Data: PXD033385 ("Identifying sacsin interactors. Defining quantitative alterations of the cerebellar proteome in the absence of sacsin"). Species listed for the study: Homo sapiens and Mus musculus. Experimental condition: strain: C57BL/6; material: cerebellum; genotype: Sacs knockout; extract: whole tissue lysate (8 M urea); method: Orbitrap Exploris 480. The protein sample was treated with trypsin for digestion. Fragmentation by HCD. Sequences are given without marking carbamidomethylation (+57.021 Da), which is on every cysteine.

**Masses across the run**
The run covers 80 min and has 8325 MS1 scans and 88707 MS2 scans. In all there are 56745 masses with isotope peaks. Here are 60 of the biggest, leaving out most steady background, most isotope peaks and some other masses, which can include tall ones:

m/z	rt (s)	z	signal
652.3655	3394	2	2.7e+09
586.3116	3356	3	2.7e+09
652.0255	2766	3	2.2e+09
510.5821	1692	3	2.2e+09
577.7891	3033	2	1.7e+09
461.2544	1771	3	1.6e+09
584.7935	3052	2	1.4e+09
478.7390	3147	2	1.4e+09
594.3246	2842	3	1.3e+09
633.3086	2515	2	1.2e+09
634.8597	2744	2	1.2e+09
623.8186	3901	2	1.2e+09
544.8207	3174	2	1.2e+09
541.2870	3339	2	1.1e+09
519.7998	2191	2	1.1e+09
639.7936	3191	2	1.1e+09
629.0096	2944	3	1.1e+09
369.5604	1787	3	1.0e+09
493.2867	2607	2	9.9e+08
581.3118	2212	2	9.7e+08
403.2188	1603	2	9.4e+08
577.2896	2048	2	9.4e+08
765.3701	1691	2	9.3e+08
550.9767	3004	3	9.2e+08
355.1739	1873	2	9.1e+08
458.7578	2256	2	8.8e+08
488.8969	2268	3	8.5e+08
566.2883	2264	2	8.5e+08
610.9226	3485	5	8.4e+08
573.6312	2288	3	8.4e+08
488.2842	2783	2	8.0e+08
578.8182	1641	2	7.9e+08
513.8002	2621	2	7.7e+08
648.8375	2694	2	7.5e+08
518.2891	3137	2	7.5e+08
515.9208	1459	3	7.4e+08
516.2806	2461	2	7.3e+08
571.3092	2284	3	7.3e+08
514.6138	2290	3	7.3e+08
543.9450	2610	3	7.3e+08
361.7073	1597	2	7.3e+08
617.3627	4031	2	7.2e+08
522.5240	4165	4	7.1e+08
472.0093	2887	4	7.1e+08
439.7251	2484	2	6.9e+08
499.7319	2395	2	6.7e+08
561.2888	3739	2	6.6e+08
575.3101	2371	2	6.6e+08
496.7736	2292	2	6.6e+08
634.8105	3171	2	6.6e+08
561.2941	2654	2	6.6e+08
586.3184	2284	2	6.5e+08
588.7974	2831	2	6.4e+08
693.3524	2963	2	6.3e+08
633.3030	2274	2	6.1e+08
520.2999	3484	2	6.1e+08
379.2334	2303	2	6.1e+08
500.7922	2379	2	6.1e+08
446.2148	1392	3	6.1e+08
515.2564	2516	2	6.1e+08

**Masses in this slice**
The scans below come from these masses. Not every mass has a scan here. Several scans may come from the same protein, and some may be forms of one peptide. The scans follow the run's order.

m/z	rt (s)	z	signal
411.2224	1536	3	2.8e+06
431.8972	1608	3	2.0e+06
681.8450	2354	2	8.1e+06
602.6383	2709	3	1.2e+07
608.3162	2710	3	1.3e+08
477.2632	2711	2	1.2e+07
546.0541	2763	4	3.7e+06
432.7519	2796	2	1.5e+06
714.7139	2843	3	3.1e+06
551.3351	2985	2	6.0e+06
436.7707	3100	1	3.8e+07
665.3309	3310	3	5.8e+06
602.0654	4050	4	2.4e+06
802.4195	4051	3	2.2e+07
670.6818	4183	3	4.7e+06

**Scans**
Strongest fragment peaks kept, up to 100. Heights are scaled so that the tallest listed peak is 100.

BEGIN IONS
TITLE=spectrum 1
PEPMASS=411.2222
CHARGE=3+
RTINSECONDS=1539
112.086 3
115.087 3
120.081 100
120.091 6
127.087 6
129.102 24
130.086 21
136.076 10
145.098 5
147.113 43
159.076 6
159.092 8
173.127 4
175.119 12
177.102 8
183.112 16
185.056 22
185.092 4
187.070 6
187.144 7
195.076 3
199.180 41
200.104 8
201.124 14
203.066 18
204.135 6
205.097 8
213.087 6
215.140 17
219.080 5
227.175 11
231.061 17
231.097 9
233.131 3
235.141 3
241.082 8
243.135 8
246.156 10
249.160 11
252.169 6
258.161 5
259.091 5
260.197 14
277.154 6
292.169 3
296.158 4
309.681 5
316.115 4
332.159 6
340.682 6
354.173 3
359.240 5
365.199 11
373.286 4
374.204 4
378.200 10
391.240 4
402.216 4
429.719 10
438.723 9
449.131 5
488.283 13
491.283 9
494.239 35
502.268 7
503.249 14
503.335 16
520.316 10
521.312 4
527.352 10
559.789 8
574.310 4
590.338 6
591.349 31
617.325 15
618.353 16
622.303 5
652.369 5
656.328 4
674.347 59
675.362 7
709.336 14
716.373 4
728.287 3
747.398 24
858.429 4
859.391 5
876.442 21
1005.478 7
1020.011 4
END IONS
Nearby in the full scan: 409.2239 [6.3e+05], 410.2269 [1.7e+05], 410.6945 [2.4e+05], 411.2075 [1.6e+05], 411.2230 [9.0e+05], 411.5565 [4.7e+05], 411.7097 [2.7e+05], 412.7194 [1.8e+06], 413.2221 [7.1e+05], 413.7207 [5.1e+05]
Interpreted peaks:
y1: 147.113
y2: 260.197
y4: 503.335
y4(2+): 252.169
y5: 618.353
y5(2+): 309.681
y6: 747.398
y6(2+): 374.204
y7: 876.442
y7(2+): 438.723
y8: 1005.478
y8(2+): 503.249
y9(2+): 559.789
b2: 227.175
y1-18: 129.102
y1-17: 130.086
y6-18(2+): 365.199
y7-18: 858.429
y7-18(2+): 429.719
y8-18(2+): 494.239
a2: 199.180
imm R-17: 112.086
Interpretation: LLEEEDSRLK
Estimated confidence: 99%
Source protein: Coiled-coil domain-containing protein 124 (Ccdc124, Q9D8X2)

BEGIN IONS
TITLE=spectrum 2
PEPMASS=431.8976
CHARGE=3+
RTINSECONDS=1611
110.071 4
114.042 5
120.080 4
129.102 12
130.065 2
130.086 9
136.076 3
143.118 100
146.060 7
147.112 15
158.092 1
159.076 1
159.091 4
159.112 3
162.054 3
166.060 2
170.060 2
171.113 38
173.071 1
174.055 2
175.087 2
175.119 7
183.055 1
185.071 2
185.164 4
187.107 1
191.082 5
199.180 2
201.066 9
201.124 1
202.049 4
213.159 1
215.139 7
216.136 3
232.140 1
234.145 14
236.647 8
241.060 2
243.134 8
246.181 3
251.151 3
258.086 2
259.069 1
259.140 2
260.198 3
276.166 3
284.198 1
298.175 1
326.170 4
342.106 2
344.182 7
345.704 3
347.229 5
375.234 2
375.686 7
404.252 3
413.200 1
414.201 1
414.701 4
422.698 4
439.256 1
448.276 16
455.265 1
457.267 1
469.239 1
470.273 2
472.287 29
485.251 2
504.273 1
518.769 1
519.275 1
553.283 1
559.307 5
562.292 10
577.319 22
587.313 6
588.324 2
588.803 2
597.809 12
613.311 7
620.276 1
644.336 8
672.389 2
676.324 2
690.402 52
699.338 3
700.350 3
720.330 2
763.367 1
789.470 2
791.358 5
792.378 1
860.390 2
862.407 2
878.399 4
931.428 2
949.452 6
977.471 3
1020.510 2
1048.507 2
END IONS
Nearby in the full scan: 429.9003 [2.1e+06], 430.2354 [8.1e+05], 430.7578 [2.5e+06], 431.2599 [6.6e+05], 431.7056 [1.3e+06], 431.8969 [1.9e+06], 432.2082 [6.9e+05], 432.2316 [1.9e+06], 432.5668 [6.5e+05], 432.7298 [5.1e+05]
Interpreted peaks:
y1: 147.112
y2: 246.181
y4: 404.252
y5: 519.275
y8(2+): 469.239
y9(2+): 518.769
y10(2+): 562.292
y11(2+): 597.809
b2: 171.113
b5: 504.273
b10: 1048.507
y1-18: 129.102
y1-17: 130.086
y10-18(2+): 553.283
y11-18(2+): 588.803
a2: 143.118
a10: 1020.510
imm F: 120.080
Interpretation: VASVFRDDASVK
Estimated confidence: 99%
Source protein: Ran GTPase-activating protein 1 (Rangap1, P46061)

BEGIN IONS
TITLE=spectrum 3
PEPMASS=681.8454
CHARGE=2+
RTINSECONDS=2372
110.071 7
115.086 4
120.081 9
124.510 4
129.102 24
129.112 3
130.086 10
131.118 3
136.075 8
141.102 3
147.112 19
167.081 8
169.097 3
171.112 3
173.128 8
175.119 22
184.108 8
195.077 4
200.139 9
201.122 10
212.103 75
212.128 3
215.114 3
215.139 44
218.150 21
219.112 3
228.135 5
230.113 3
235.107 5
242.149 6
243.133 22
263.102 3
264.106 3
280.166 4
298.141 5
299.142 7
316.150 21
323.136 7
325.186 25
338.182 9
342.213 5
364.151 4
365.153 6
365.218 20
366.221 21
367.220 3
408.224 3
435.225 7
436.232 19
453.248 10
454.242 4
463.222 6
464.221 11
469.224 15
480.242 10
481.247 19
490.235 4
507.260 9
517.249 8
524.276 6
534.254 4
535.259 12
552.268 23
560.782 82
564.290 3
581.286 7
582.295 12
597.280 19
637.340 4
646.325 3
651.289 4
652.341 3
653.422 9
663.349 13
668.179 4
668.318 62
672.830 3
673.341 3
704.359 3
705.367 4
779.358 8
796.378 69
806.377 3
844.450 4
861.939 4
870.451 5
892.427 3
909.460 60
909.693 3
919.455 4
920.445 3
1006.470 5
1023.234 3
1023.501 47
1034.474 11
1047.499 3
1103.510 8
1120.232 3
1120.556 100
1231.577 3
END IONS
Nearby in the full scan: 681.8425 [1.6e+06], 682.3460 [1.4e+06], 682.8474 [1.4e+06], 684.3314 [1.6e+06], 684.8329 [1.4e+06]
Interpreted peaks:
y1: 175.119
y2: 338.182
y3: 469.224
y4: 597.280
y5: 668.318
y6: 796.378
y7: 909.460
y8: 1023.501
y9: 1120.556
y9(2+): 560.782
b2: 243.133
y5-17: 651.289
y7-17: 892.427
y8-17: 1006.470
y9-17(2+): 552.268
y10-18: 1231.577
a2: 215.139
internal PN-28: 184.108
internal NL-28: 200.139
internal PN: 212.103
internal NL: 228.135
internal LQ: 242.149
internal PNL: 325.186
internal PNLQ: 453.248
internal PNLQAQ: 652.341
imm R: 129.112
imm Y: 136.075
Interpretation: LEPNLQAQMYR
Estimated confidence: 99%
Source protein: AP-2 complex subunit alpha-2 (Ap2a2, P17427)

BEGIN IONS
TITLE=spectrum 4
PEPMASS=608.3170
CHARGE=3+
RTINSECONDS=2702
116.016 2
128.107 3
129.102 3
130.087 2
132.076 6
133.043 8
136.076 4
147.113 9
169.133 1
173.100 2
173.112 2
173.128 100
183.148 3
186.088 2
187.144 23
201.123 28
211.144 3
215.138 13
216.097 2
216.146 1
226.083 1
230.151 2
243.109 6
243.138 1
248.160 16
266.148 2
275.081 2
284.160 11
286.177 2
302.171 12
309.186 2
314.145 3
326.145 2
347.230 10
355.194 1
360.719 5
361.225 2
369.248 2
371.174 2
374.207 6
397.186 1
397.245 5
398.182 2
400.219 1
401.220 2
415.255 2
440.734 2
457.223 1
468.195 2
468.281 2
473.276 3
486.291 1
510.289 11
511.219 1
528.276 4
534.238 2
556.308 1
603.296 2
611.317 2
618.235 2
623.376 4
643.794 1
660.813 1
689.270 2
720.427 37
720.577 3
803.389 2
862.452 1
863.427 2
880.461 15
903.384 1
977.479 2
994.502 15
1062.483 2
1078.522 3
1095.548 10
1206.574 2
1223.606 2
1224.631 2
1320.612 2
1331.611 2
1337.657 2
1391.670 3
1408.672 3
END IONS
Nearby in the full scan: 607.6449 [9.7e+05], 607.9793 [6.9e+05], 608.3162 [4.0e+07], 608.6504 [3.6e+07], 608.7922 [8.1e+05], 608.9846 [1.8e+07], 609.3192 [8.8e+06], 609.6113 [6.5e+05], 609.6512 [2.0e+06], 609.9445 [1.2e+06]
Interpreted peaks:
y1: 147.113
y2: 248.160
y3: 347.230
y4: 510.289
y5: 623.376
y6: 720.427
y6(2+): 360.719
y7: 880.461
y7(2+): 440.734
y8: 994.502
y9: 1095.548
y10: 1223.606
y11: 1337.657
b2: 201.123
b3: 302.171
b4: 415.255
b5: 486.291
y1-18: 129.102
y1-17: 130.087
y2-18: 230.151
y7-18: 862.452
y7-17: 863.427
y8-17: 977.479
y9-17: 1078.522
y10-17: 1206.574
y10-18(2+): 603.296
y11-17: 1320.612
y11-17(2+): 660.813
y12-17: 1391.670
b3-18: 284.160
b4-18: 397.245
b5-18: 468.281
a2: 173.128
internal PL-28: 183.148
internal AN: 186.088
internal IT-28: 187.144
internal PL: 211.144
internal IT: 215.138
internal TN: 216.097
internal NQ: 243.109
internal NC: 275.081
internal TIA: 286.177
internal ANQ: 314.145
internal CPL: 371.174
internal PLY: 374.207
internal TIAN: 400.219
internal PLYV: 473.276
internal CPLY: 534.238
imm C(cam): 133.043
imm Y: 136.076
Interpretation: SITIANQTNCPLYVTK
Estimated confidence: 99%
Source protein: Dihydropyrimidinase-related protein 2 (Dpysl2, O08553)

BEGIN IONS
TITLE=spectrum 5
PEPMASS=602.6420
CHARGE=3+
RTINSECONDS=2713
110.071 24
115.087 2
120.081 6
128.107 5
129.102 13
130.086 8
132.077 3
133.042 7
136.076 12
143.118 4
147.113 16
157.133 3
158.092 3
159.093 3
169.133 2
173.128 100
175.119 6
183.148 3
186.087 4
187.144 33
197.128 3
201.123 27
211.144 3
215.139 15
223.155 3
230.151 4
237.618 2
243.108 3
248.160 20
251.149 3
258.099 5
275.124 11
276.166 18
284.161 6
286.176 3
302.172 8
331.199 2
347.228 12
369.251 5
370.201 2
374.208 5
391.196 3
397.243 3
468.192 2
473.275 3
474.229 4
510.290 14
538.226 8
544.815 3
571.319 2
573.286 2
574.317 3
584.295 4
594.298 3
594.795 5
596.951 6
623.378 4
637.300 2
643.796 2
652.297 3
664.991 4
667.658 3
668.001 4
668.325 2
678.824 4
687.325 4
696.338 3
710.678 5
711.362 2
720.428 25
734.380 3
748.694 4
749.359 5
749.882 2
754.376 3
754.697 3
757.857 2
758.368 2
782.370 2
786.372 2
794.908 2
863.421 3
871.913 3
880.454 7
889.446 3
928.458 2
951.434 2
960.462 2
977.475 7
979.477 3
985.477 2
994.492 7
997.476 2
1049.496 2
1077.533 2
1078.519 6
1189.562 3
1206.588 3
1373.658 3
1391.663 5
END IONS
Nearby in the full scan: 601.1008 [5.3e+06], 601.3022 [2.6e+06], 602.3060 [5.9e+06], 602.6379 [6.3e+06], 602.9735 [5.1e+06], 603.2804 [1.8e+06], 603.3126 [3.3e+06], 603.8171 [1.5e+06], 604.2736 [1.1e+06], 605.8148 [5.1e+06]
Interpreted peaks:
y1: 147.113
y2: 248.160
y3: 347.228
y4: 510.290
y5: 623.378
y6: 720.428
y7: 880.454
y8: 977.475
y9: 1078.519
y10: 1206.588
y12: 1391.663
y12(2+): 696.338
b2: 201.123
b3: 302.172
y1-18: 129.102
y1-17: 130.086
y2-18: 230.151
y7-17: 863.421
y8-17: 960.462
y10-17: 1189.562
y10-18(2+): 594.795
y11-17(2+): 652.297
y12-18: 1373.658
y12-18(2+): 687.325
b3-18: 284.161
b4-18: 397.243
b7-17: 711.362
a2: 173.128
internal AN-28: 158.092
internal PL-28: 183.148
internal AN: 186.087
internal IT-28: 187.144
internal IT-18: 197.128
internal PL: 211.144
internal IT: 215.139
internal NQ: 243.108
internal TIA: 286.176
internal PLY: 374.208
internal N(-17.03)CPL: 468.192
internal PLYV: 473.275
imm C(cam): 133.042
imm Y: 136.076
Interpretation: SITIANQTN(-17.03)CPLYVTK
Estimated confidence: 50%
Close rivals: SITIAN(-17.03)QTNCPLYVTK (10%); SITIANQ(-17.03)TNCPLYVTK (10%); something else (30%)
Source protein: Dihydropyrimidinase-related protein 2 (Dpysl2, O08553), if the peptide is right

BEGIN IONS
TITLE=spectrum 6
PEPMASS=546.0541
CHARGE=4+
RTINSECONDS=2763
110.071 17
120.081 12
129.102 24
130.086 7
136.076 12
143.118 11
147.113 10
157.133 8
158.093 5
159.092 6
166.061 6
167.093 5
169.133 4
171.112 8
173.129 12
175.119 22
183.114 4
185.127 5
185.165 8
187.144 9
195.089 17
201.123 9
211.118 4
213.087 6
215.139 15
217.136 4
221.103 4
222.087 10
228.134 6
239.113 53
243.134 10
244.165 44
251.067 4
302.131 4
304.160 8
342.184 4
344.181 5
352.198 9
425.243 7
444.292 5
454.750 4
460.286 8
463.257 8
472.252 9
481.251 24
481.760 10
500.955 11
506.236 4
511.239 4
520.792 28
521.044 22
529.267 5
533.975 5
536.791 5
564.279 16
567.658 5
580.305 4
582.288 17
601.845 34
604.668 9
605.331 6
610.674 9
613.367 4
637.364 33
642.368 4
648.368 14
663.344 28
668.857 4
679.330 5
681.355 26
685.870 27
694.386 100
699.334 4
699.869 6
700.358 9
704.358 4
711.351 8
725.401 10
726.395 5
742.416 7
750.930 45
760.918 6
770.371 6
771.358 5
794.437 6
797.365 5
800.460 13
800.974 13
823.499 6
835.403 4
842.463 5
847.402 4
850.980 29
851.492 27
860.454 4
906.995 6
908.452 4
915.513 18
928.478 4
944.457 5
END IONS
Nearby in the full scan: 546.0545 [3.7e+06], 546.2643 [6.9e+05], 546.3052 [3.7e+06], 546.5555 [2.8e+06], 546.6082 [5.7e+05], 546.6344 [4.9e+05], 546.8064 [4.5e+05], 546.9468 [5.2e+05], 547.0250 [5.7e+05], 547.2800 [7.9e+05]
Interpreted peaks:
y1: 175.119
y4: 460.286
y7: 860.454
y8(2+): 481.251
y10(2+): 601.845
y11(2+): 637.364
y11(3+): 425.243
y12(2+): 694.386
y12(3+): 463.257
y13(2+): 750.930
y13(3+): 500.955
y14(2+): 800.460
y14(3+): 533.975
y15(2+): 850.980
y15(3+): 567.658
y16(2+): 915.513
y16(3+): 610.674
y17(3+): 648.368
y18(4+): 520.792
b2: 239.113
b3: 352.198
b5: 582.288
b6: 681.355
b7: 794.437
b8(2+): 454.750
y1-17: 158.093
y8-18(2+): 472.252
y9-17(2+): 536.791
y12-17(2+): 685.870
y13-17(2+): 742.416
y16-17(2+): 906.995
b2-18: 221.103
b5-18: 564.279
b6-18: 663.344
a2: 211.118
internal AL-28: 157.133
internal TV-28: 173.129
internal TV-18: 183.114
internal AL: 185.127
internal TV: 201.123
internal IE-28: 215.139
internal IN: 228.134
internal IE: 243.134
internal IET: 344.181
imm H: 110.071
y18(4+) isotope: 521.044
Interpretation: THIETVINALKTERDVSVR
Estimated confidence: 99%
Source protein: AP-2 complex subunit alpha-2 (Ap2a2, P17427)

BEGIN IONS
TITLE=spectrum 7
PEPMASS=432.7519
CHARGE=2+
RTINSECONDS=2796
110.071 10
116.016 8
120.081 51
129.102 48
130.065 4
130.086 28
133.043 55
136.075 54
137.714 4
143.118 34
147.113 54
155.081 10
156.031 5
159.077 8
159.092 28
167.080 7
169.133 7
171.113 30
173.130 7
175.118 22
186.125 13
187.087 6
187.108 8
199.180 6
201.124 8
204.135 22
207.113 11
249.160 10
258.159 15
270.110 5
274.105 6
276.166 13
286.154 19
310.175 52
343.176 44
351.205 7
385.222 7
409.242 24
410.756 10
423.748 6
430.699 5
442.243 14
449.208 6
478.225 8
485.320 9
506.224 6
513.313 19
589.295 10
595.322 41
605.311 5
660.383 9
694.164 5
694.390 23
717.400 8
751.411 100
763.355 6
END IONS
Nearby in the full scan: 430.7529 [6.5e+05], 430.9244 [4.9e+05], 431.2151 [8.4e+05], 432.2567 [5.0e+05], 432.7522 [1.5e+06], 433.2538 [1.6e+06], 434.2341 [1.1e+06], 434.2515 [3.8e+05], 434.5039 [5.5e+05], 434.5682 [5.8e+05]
Interpreted peaks:
y1: 147.113
y2: 310.175
y3: 409.242
y4: 595.322
y5: 694.390
y6: 751.411
b2: 171.113
y1-18: 129.102
y1-17: 130.086
a2: 143.118
precursor-18(2+): 423.748
internal VW-28: 258.159
internal VW: 286.154
internal GVW: 343.176
internal VWV: 385.222
internal GVWV: 442.243
imm Y: 136.075
imm W: 159.092
Interpretation: LGVWVYK
Estimated confidence: 99%
Source protein: Kelch domain-containing protein 2 (Klhdc2, Q4G5Y1)

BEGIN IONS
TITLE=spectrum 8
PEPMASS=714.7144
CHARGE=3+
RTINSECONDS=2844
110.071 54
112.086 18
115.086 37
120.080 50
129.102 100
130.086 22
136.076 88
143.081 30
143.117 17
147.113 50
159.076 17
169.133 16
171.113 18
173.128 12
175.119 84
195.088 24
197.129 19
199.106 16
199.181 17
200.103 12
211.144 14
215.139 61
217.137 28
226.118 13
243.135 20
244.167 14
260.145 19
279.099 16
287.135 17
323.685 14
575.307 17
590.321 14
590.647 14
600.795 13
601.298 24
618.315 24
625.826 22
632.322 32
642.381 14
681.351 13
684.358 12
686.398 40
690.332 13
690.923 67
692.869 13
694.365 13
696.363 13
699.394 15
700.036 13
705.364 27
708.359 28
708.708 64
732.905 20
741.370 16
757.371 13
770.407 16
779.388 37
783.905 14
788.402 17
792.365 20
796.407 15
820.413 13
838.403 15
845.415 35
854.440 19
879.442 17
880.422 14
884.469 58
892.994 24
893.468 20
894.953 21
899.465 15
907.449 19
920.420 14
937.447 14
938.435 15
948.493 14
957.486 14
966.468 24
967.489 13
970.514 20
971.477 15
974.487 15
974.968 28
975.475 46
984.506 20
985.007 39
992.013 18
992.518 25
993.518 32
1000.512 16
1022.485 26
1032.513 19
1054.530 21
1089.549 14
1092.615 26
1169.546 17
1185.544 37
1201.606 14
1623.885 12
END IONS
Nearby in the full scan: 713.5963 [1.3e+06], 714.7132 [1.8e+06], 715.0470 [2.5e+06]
Interpreted peaks:
y1: 175.119
y4(2+): 260.145
y7: 880.422
y8: 937.447
y10(2+): 575.307
y11(2+): 625.826
y16(2+): 892.994
y19(2+): 1000.512
b2: 143.081
b4: 287.135
b12: 1092.615
b20(2+): 984.506
y8-17: 920.420
y9-18: 1032.513
y14-17(2+): 779.388
y16-17(2+): 884.469
y18-17(2+): 948.493
y19-17(2+): 992.013
a2: 115.086
precursor-18(3+): 708.708
internal GAP: 226.118
imm R-17: 112.086
b20(2+) isotope: 985.007
y19-17(2+) isotope: 992.518
Interpretation: AASGAPLRPATVLGTMEMGRR
Estimated confidence: 99%
Source protein: Aflatoxin B1 aldehyde reductase member 2 (Akr7a2, Q8CG76)

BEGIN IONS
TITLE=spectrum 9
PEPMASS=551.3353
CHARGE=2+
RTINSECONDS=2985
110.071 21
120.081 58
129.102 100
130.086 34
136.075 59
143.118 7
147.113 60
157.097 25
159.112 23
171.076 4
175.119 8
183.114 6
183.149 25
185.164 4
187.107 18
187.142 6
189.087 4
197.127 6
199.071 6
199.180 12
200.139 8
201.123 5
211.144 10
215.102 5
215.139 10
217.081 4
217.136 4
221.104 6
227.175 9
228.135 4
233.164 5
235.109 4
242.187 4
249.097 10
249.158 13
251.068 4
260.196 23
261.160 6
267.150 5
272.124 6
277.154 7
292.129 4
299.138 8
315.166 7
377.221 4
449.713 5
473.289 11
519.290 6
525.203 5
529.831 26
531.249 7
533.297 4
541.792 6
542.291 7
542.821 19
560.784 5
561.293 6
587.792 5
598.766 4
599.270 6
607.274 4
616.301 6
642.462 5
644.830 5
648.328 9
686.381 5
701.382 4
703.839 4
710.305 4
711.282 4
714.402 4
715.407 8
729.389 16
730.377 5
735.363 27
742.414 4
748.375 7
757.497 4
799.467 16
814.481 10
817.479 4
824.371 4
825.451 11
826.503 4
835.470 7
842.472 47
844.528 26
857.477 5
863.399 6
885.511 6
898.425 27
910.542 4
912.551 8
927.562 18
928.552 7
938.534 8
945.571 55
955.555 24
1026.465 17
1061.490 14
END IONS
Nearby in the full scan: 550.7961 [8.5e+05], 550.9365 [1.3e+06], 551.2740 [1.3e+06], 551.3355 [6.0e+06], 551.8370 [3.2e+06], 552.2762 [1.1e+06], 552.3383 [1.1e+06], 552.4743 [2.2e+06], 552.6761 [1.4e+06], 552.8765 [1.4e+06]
Interpreted peaks:
y1: 147.113
y2: 260.196
y5: 642.462
y6: 757.497
y7: 844.528
y8: 945.571
y8(2+): 473.289
b1: 157.097
b5: 616.301
b6: 729.389
b7: 842.472
b8: 955.555
y1-17: 130.086
y2-18: 242.187
y8-18: 927.562
y8-17: 928.552
b7-17: 825.451
b8-17: 938.534
a1: 129.102
a7: 814.481
precursor-17(2+): 542.821
internal TS-18: 171.076
internal TS: 189.087
internal LL-28: 199.180
internal LL: 227.175
Interpretation: (+43.01)-ITSDRLLIK
Estimated confidence: 90%
Source protein: Dihydropyrimidinase-related protein 2 (Dpysl2, O08553) (or a close relative)

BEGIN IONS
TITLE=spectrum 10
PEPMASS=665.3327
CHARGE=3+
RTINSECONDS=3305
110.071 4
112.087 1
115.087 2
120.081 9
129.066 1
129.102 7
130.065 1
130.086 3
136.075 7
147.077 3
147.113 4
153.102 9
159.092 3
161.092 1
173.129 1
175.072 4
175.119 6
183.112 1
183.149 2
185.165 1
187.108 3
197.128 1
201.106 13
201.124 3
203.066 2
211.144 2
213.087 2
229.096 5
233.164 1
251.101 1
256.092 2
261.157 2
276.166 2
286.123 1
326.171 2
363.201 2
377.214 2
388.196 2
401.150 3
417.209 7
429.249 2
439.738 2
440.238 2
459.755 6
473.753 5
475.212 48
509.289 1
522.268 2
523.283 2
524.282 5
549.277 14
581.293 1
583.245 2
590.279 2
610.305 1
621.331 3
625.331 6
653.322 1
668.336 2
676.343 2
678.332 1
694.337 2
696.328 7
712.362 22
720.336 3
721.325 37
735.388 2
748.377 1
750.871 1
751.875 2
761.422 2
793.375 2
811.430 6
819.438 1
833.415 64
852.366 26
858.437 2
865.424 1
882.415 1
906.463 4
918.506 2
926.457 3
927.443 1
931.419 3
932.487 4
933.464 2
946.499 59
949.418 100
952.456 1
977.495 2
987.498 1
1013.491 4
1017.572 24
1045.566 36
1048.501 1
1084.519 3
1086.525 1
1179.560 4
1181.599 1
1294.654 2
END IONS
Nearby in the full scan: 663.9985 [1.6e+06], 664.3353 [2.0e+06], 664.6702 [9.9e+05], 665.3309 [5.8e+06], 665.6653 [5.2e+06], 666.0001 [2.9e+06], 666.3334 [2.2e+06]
Interpreted peaks:
y1: 175.119
y3: 363.201
y4: 549.277
y6: 721.325
y7: 852.366
y8: 949.418
y8(2+): 475.212
y10(2+): 581.293
b5: 621.331
b7: 833.415
b7(2+): 417.209
b8: 946.499
b8(2+): 473.753
b9: 1045.566
b9(2+): 523.283
a8: 918.506
a9: 1017.572
internal VP: 197.128
internal PD: 213.087
internal PMG: 286.123
internal PDL: 326.171
internal PMGD: 401.150
imm R-17: 112.087
imm Y: 136.075
imm W: 159.092
Interpretation: LYRTSPDLVPMGDWTSR
Estimated confidence: 99%
Source protein: AP-2 complex subunit alpha-2 (Ap2a2, P17427)

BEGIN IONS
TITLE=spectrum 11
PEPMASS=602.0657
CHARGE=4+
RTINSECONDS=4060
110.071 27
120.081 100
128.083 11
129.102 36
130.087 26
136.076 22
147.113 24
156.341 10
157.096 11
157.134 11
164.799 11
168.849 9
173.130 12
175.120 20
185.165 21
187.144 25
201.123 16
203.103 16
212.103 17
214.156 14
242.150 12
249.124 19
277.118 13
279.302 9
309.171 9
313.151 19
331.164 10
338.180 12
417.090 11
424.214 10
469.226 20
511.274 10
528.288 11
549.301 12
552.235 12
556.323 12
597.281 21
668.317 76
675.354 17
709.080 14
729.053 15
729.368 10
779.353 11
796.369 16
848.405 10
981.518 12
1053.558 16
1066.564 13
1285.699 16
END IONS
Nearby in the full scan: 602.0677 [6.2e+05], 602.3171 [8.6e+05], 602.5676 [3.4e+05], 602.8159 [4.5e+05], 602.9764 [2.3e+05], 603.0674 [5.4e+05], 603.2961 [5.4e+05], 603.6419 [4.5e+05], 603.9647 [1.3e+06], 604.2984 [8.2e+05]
Relative to scan 3, the neutral mass is about 1042.56 Da heavier. Shared peaks include that scan's y1, y2, y3, y4, y5 and y6. Moved by the same mass: scan 3's b2 to 1285.699 (b11 here).
Interpreted peaks:
y1: 175.120
y2: 338.180
y3: 469.226
y4: 597.281
y5: 668.317
y6: 796.369
y16(2+): 981.518
b2: 203.103
b3: 331.164
b11: 1285.699
y6-17: 779.353
b3-18: 313.151
imm Y: 136.076
Interpretation: TTQIGCLLRLEPNLQAQMYR
Estimated confidence: 99%
Source protein: AP-2 complex subunit alpha-2 (Ap2a2, P17427)

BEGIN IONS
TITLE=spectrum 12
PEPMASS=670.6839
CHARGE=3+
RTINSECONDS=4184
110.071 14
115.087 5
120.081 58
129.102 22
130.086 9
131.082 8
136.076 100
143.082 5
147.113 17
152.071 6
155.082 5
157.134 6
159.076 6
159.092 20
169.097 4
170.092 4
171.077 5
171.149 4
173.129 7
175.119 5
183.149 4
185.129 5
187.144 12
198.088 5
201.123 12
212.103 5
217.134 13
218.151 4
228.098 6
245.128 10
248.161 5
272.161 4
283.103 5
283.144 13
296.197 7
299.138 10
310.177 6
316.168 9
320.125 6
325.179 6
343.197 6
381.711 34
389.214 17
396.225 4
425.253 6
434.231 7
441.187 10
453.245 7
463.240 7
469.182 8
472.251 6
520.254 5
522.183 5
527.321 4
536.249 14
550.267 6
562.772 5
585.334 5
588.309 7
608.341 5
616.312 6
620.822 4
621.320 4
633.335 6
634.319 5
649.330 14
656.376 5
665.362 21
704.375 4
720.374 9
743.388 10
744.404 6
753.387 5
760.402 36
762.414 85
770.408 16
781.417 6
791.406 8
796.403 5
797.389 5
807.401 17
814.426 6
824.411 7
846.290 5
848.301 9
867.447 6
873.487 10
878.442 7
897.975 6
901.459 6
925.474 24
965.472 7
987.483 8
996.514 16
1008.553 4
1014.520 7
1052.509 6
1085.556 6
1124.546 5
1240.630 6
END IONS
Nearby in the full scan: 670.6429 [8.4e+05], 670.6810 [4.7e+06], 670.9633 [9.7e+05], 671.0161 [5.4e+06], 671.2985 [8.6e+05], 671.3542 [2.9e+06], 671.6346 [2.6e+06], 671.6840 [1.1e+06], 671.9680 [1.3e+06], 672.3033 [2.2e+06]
Interpreted peaks:
y1: 147.113
y2: 310.177
y6: 608.341
y7: 665.362
y8: 762.414
y8(2+): 381.711
y9: 925.474
y9(2+): 463.240
y10: 996.514
y12: 1240.630
y12(2+): 620.822
b2: 201.123
b6: 527.321
b9: 770.408
b10: 867.447
b11: 1014.520
b12: 1085.556
y1-18: 129.102
y1-17: 130.086
b3-18: 296.197
a2: 173.129
internal AA-28: 115.087
internal AA: 143.082
internal PG: 155.082
internal LA-28: 157.134
internal LA: 185.129
internal PF-28: 217.134
internal PF: 245.128
internal SLA: 272.161
internal PFA: 316.168
internal SLAA: 343.197
internal PGAGGL: 453.245
imm F: 120.081
imm Y: 136.076
y12(2+) isotope: 621.320
Interpretation: LSLAAAAGDPFAYPGAGGLYK
Estimated confidence: 99%
Source protein: SRC kinase signaling inhibitor 1 (Srcin1, A0A571BDG0)

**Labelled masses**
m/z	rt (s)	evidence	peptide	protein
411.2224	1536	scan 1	LLEEEDSRLK	Ccdc124
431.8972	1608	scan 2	VASVFRDDASVK	Rangap1
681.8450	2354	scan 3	LEPNLQAQMYR	Ap2a2
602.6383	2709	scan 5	SITIANQTN(-17.03)CPLYVTK (only a guess)	Dpysl2, if the peptide is right
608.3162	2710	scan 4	SITIANQTNCPLYVTK	Dpysl2
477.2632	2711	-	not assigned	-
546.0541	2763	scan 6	THIETVINALKTERDVSVR	Ap2a2
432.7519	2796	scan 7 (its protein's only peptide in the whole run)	LGVWVYK	Klhdc2 (rests on one peptide)
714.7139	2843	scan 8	AASGAPLRPATVLGTMEMGRR	Akr7a2
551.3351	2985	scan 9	(+43.01)-ITSDRLLIK	Dpysl2 (or a close relative)
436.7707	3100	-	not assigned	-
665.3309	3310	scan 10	LYRTSPDLVPMGDWTSR	Ap2a2
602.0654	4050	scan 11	TTQIGCLLRLEPNLQAQMYR	Ap2a2
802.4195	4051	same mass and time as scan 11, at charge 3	TTQIGCLLRLEPNLQAQMYR	Ap2a2
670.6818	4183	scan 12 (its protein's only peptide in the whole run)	LSLAAAAGDPFAYPGAGGLYK	Srcin1 (rests on one peptide)

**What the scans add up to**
- Scans 3, 6, 10 and 11: 4 peptides of AP-2 complex subunit alpha-2 (Ap2a2, P17427). These scans cover residues 175-191, 367-385 and 897-916 of its 938 residues.
- Scans 4 and 9: 2 peptides of Dihydropyrimidinase-related protein 2 (Dpysl2, O08553). These scans cover residues 12-20 and 239-254 of its 572 residues. 1 of the peptides could also come from a close relative. Scan 5 may belong here too.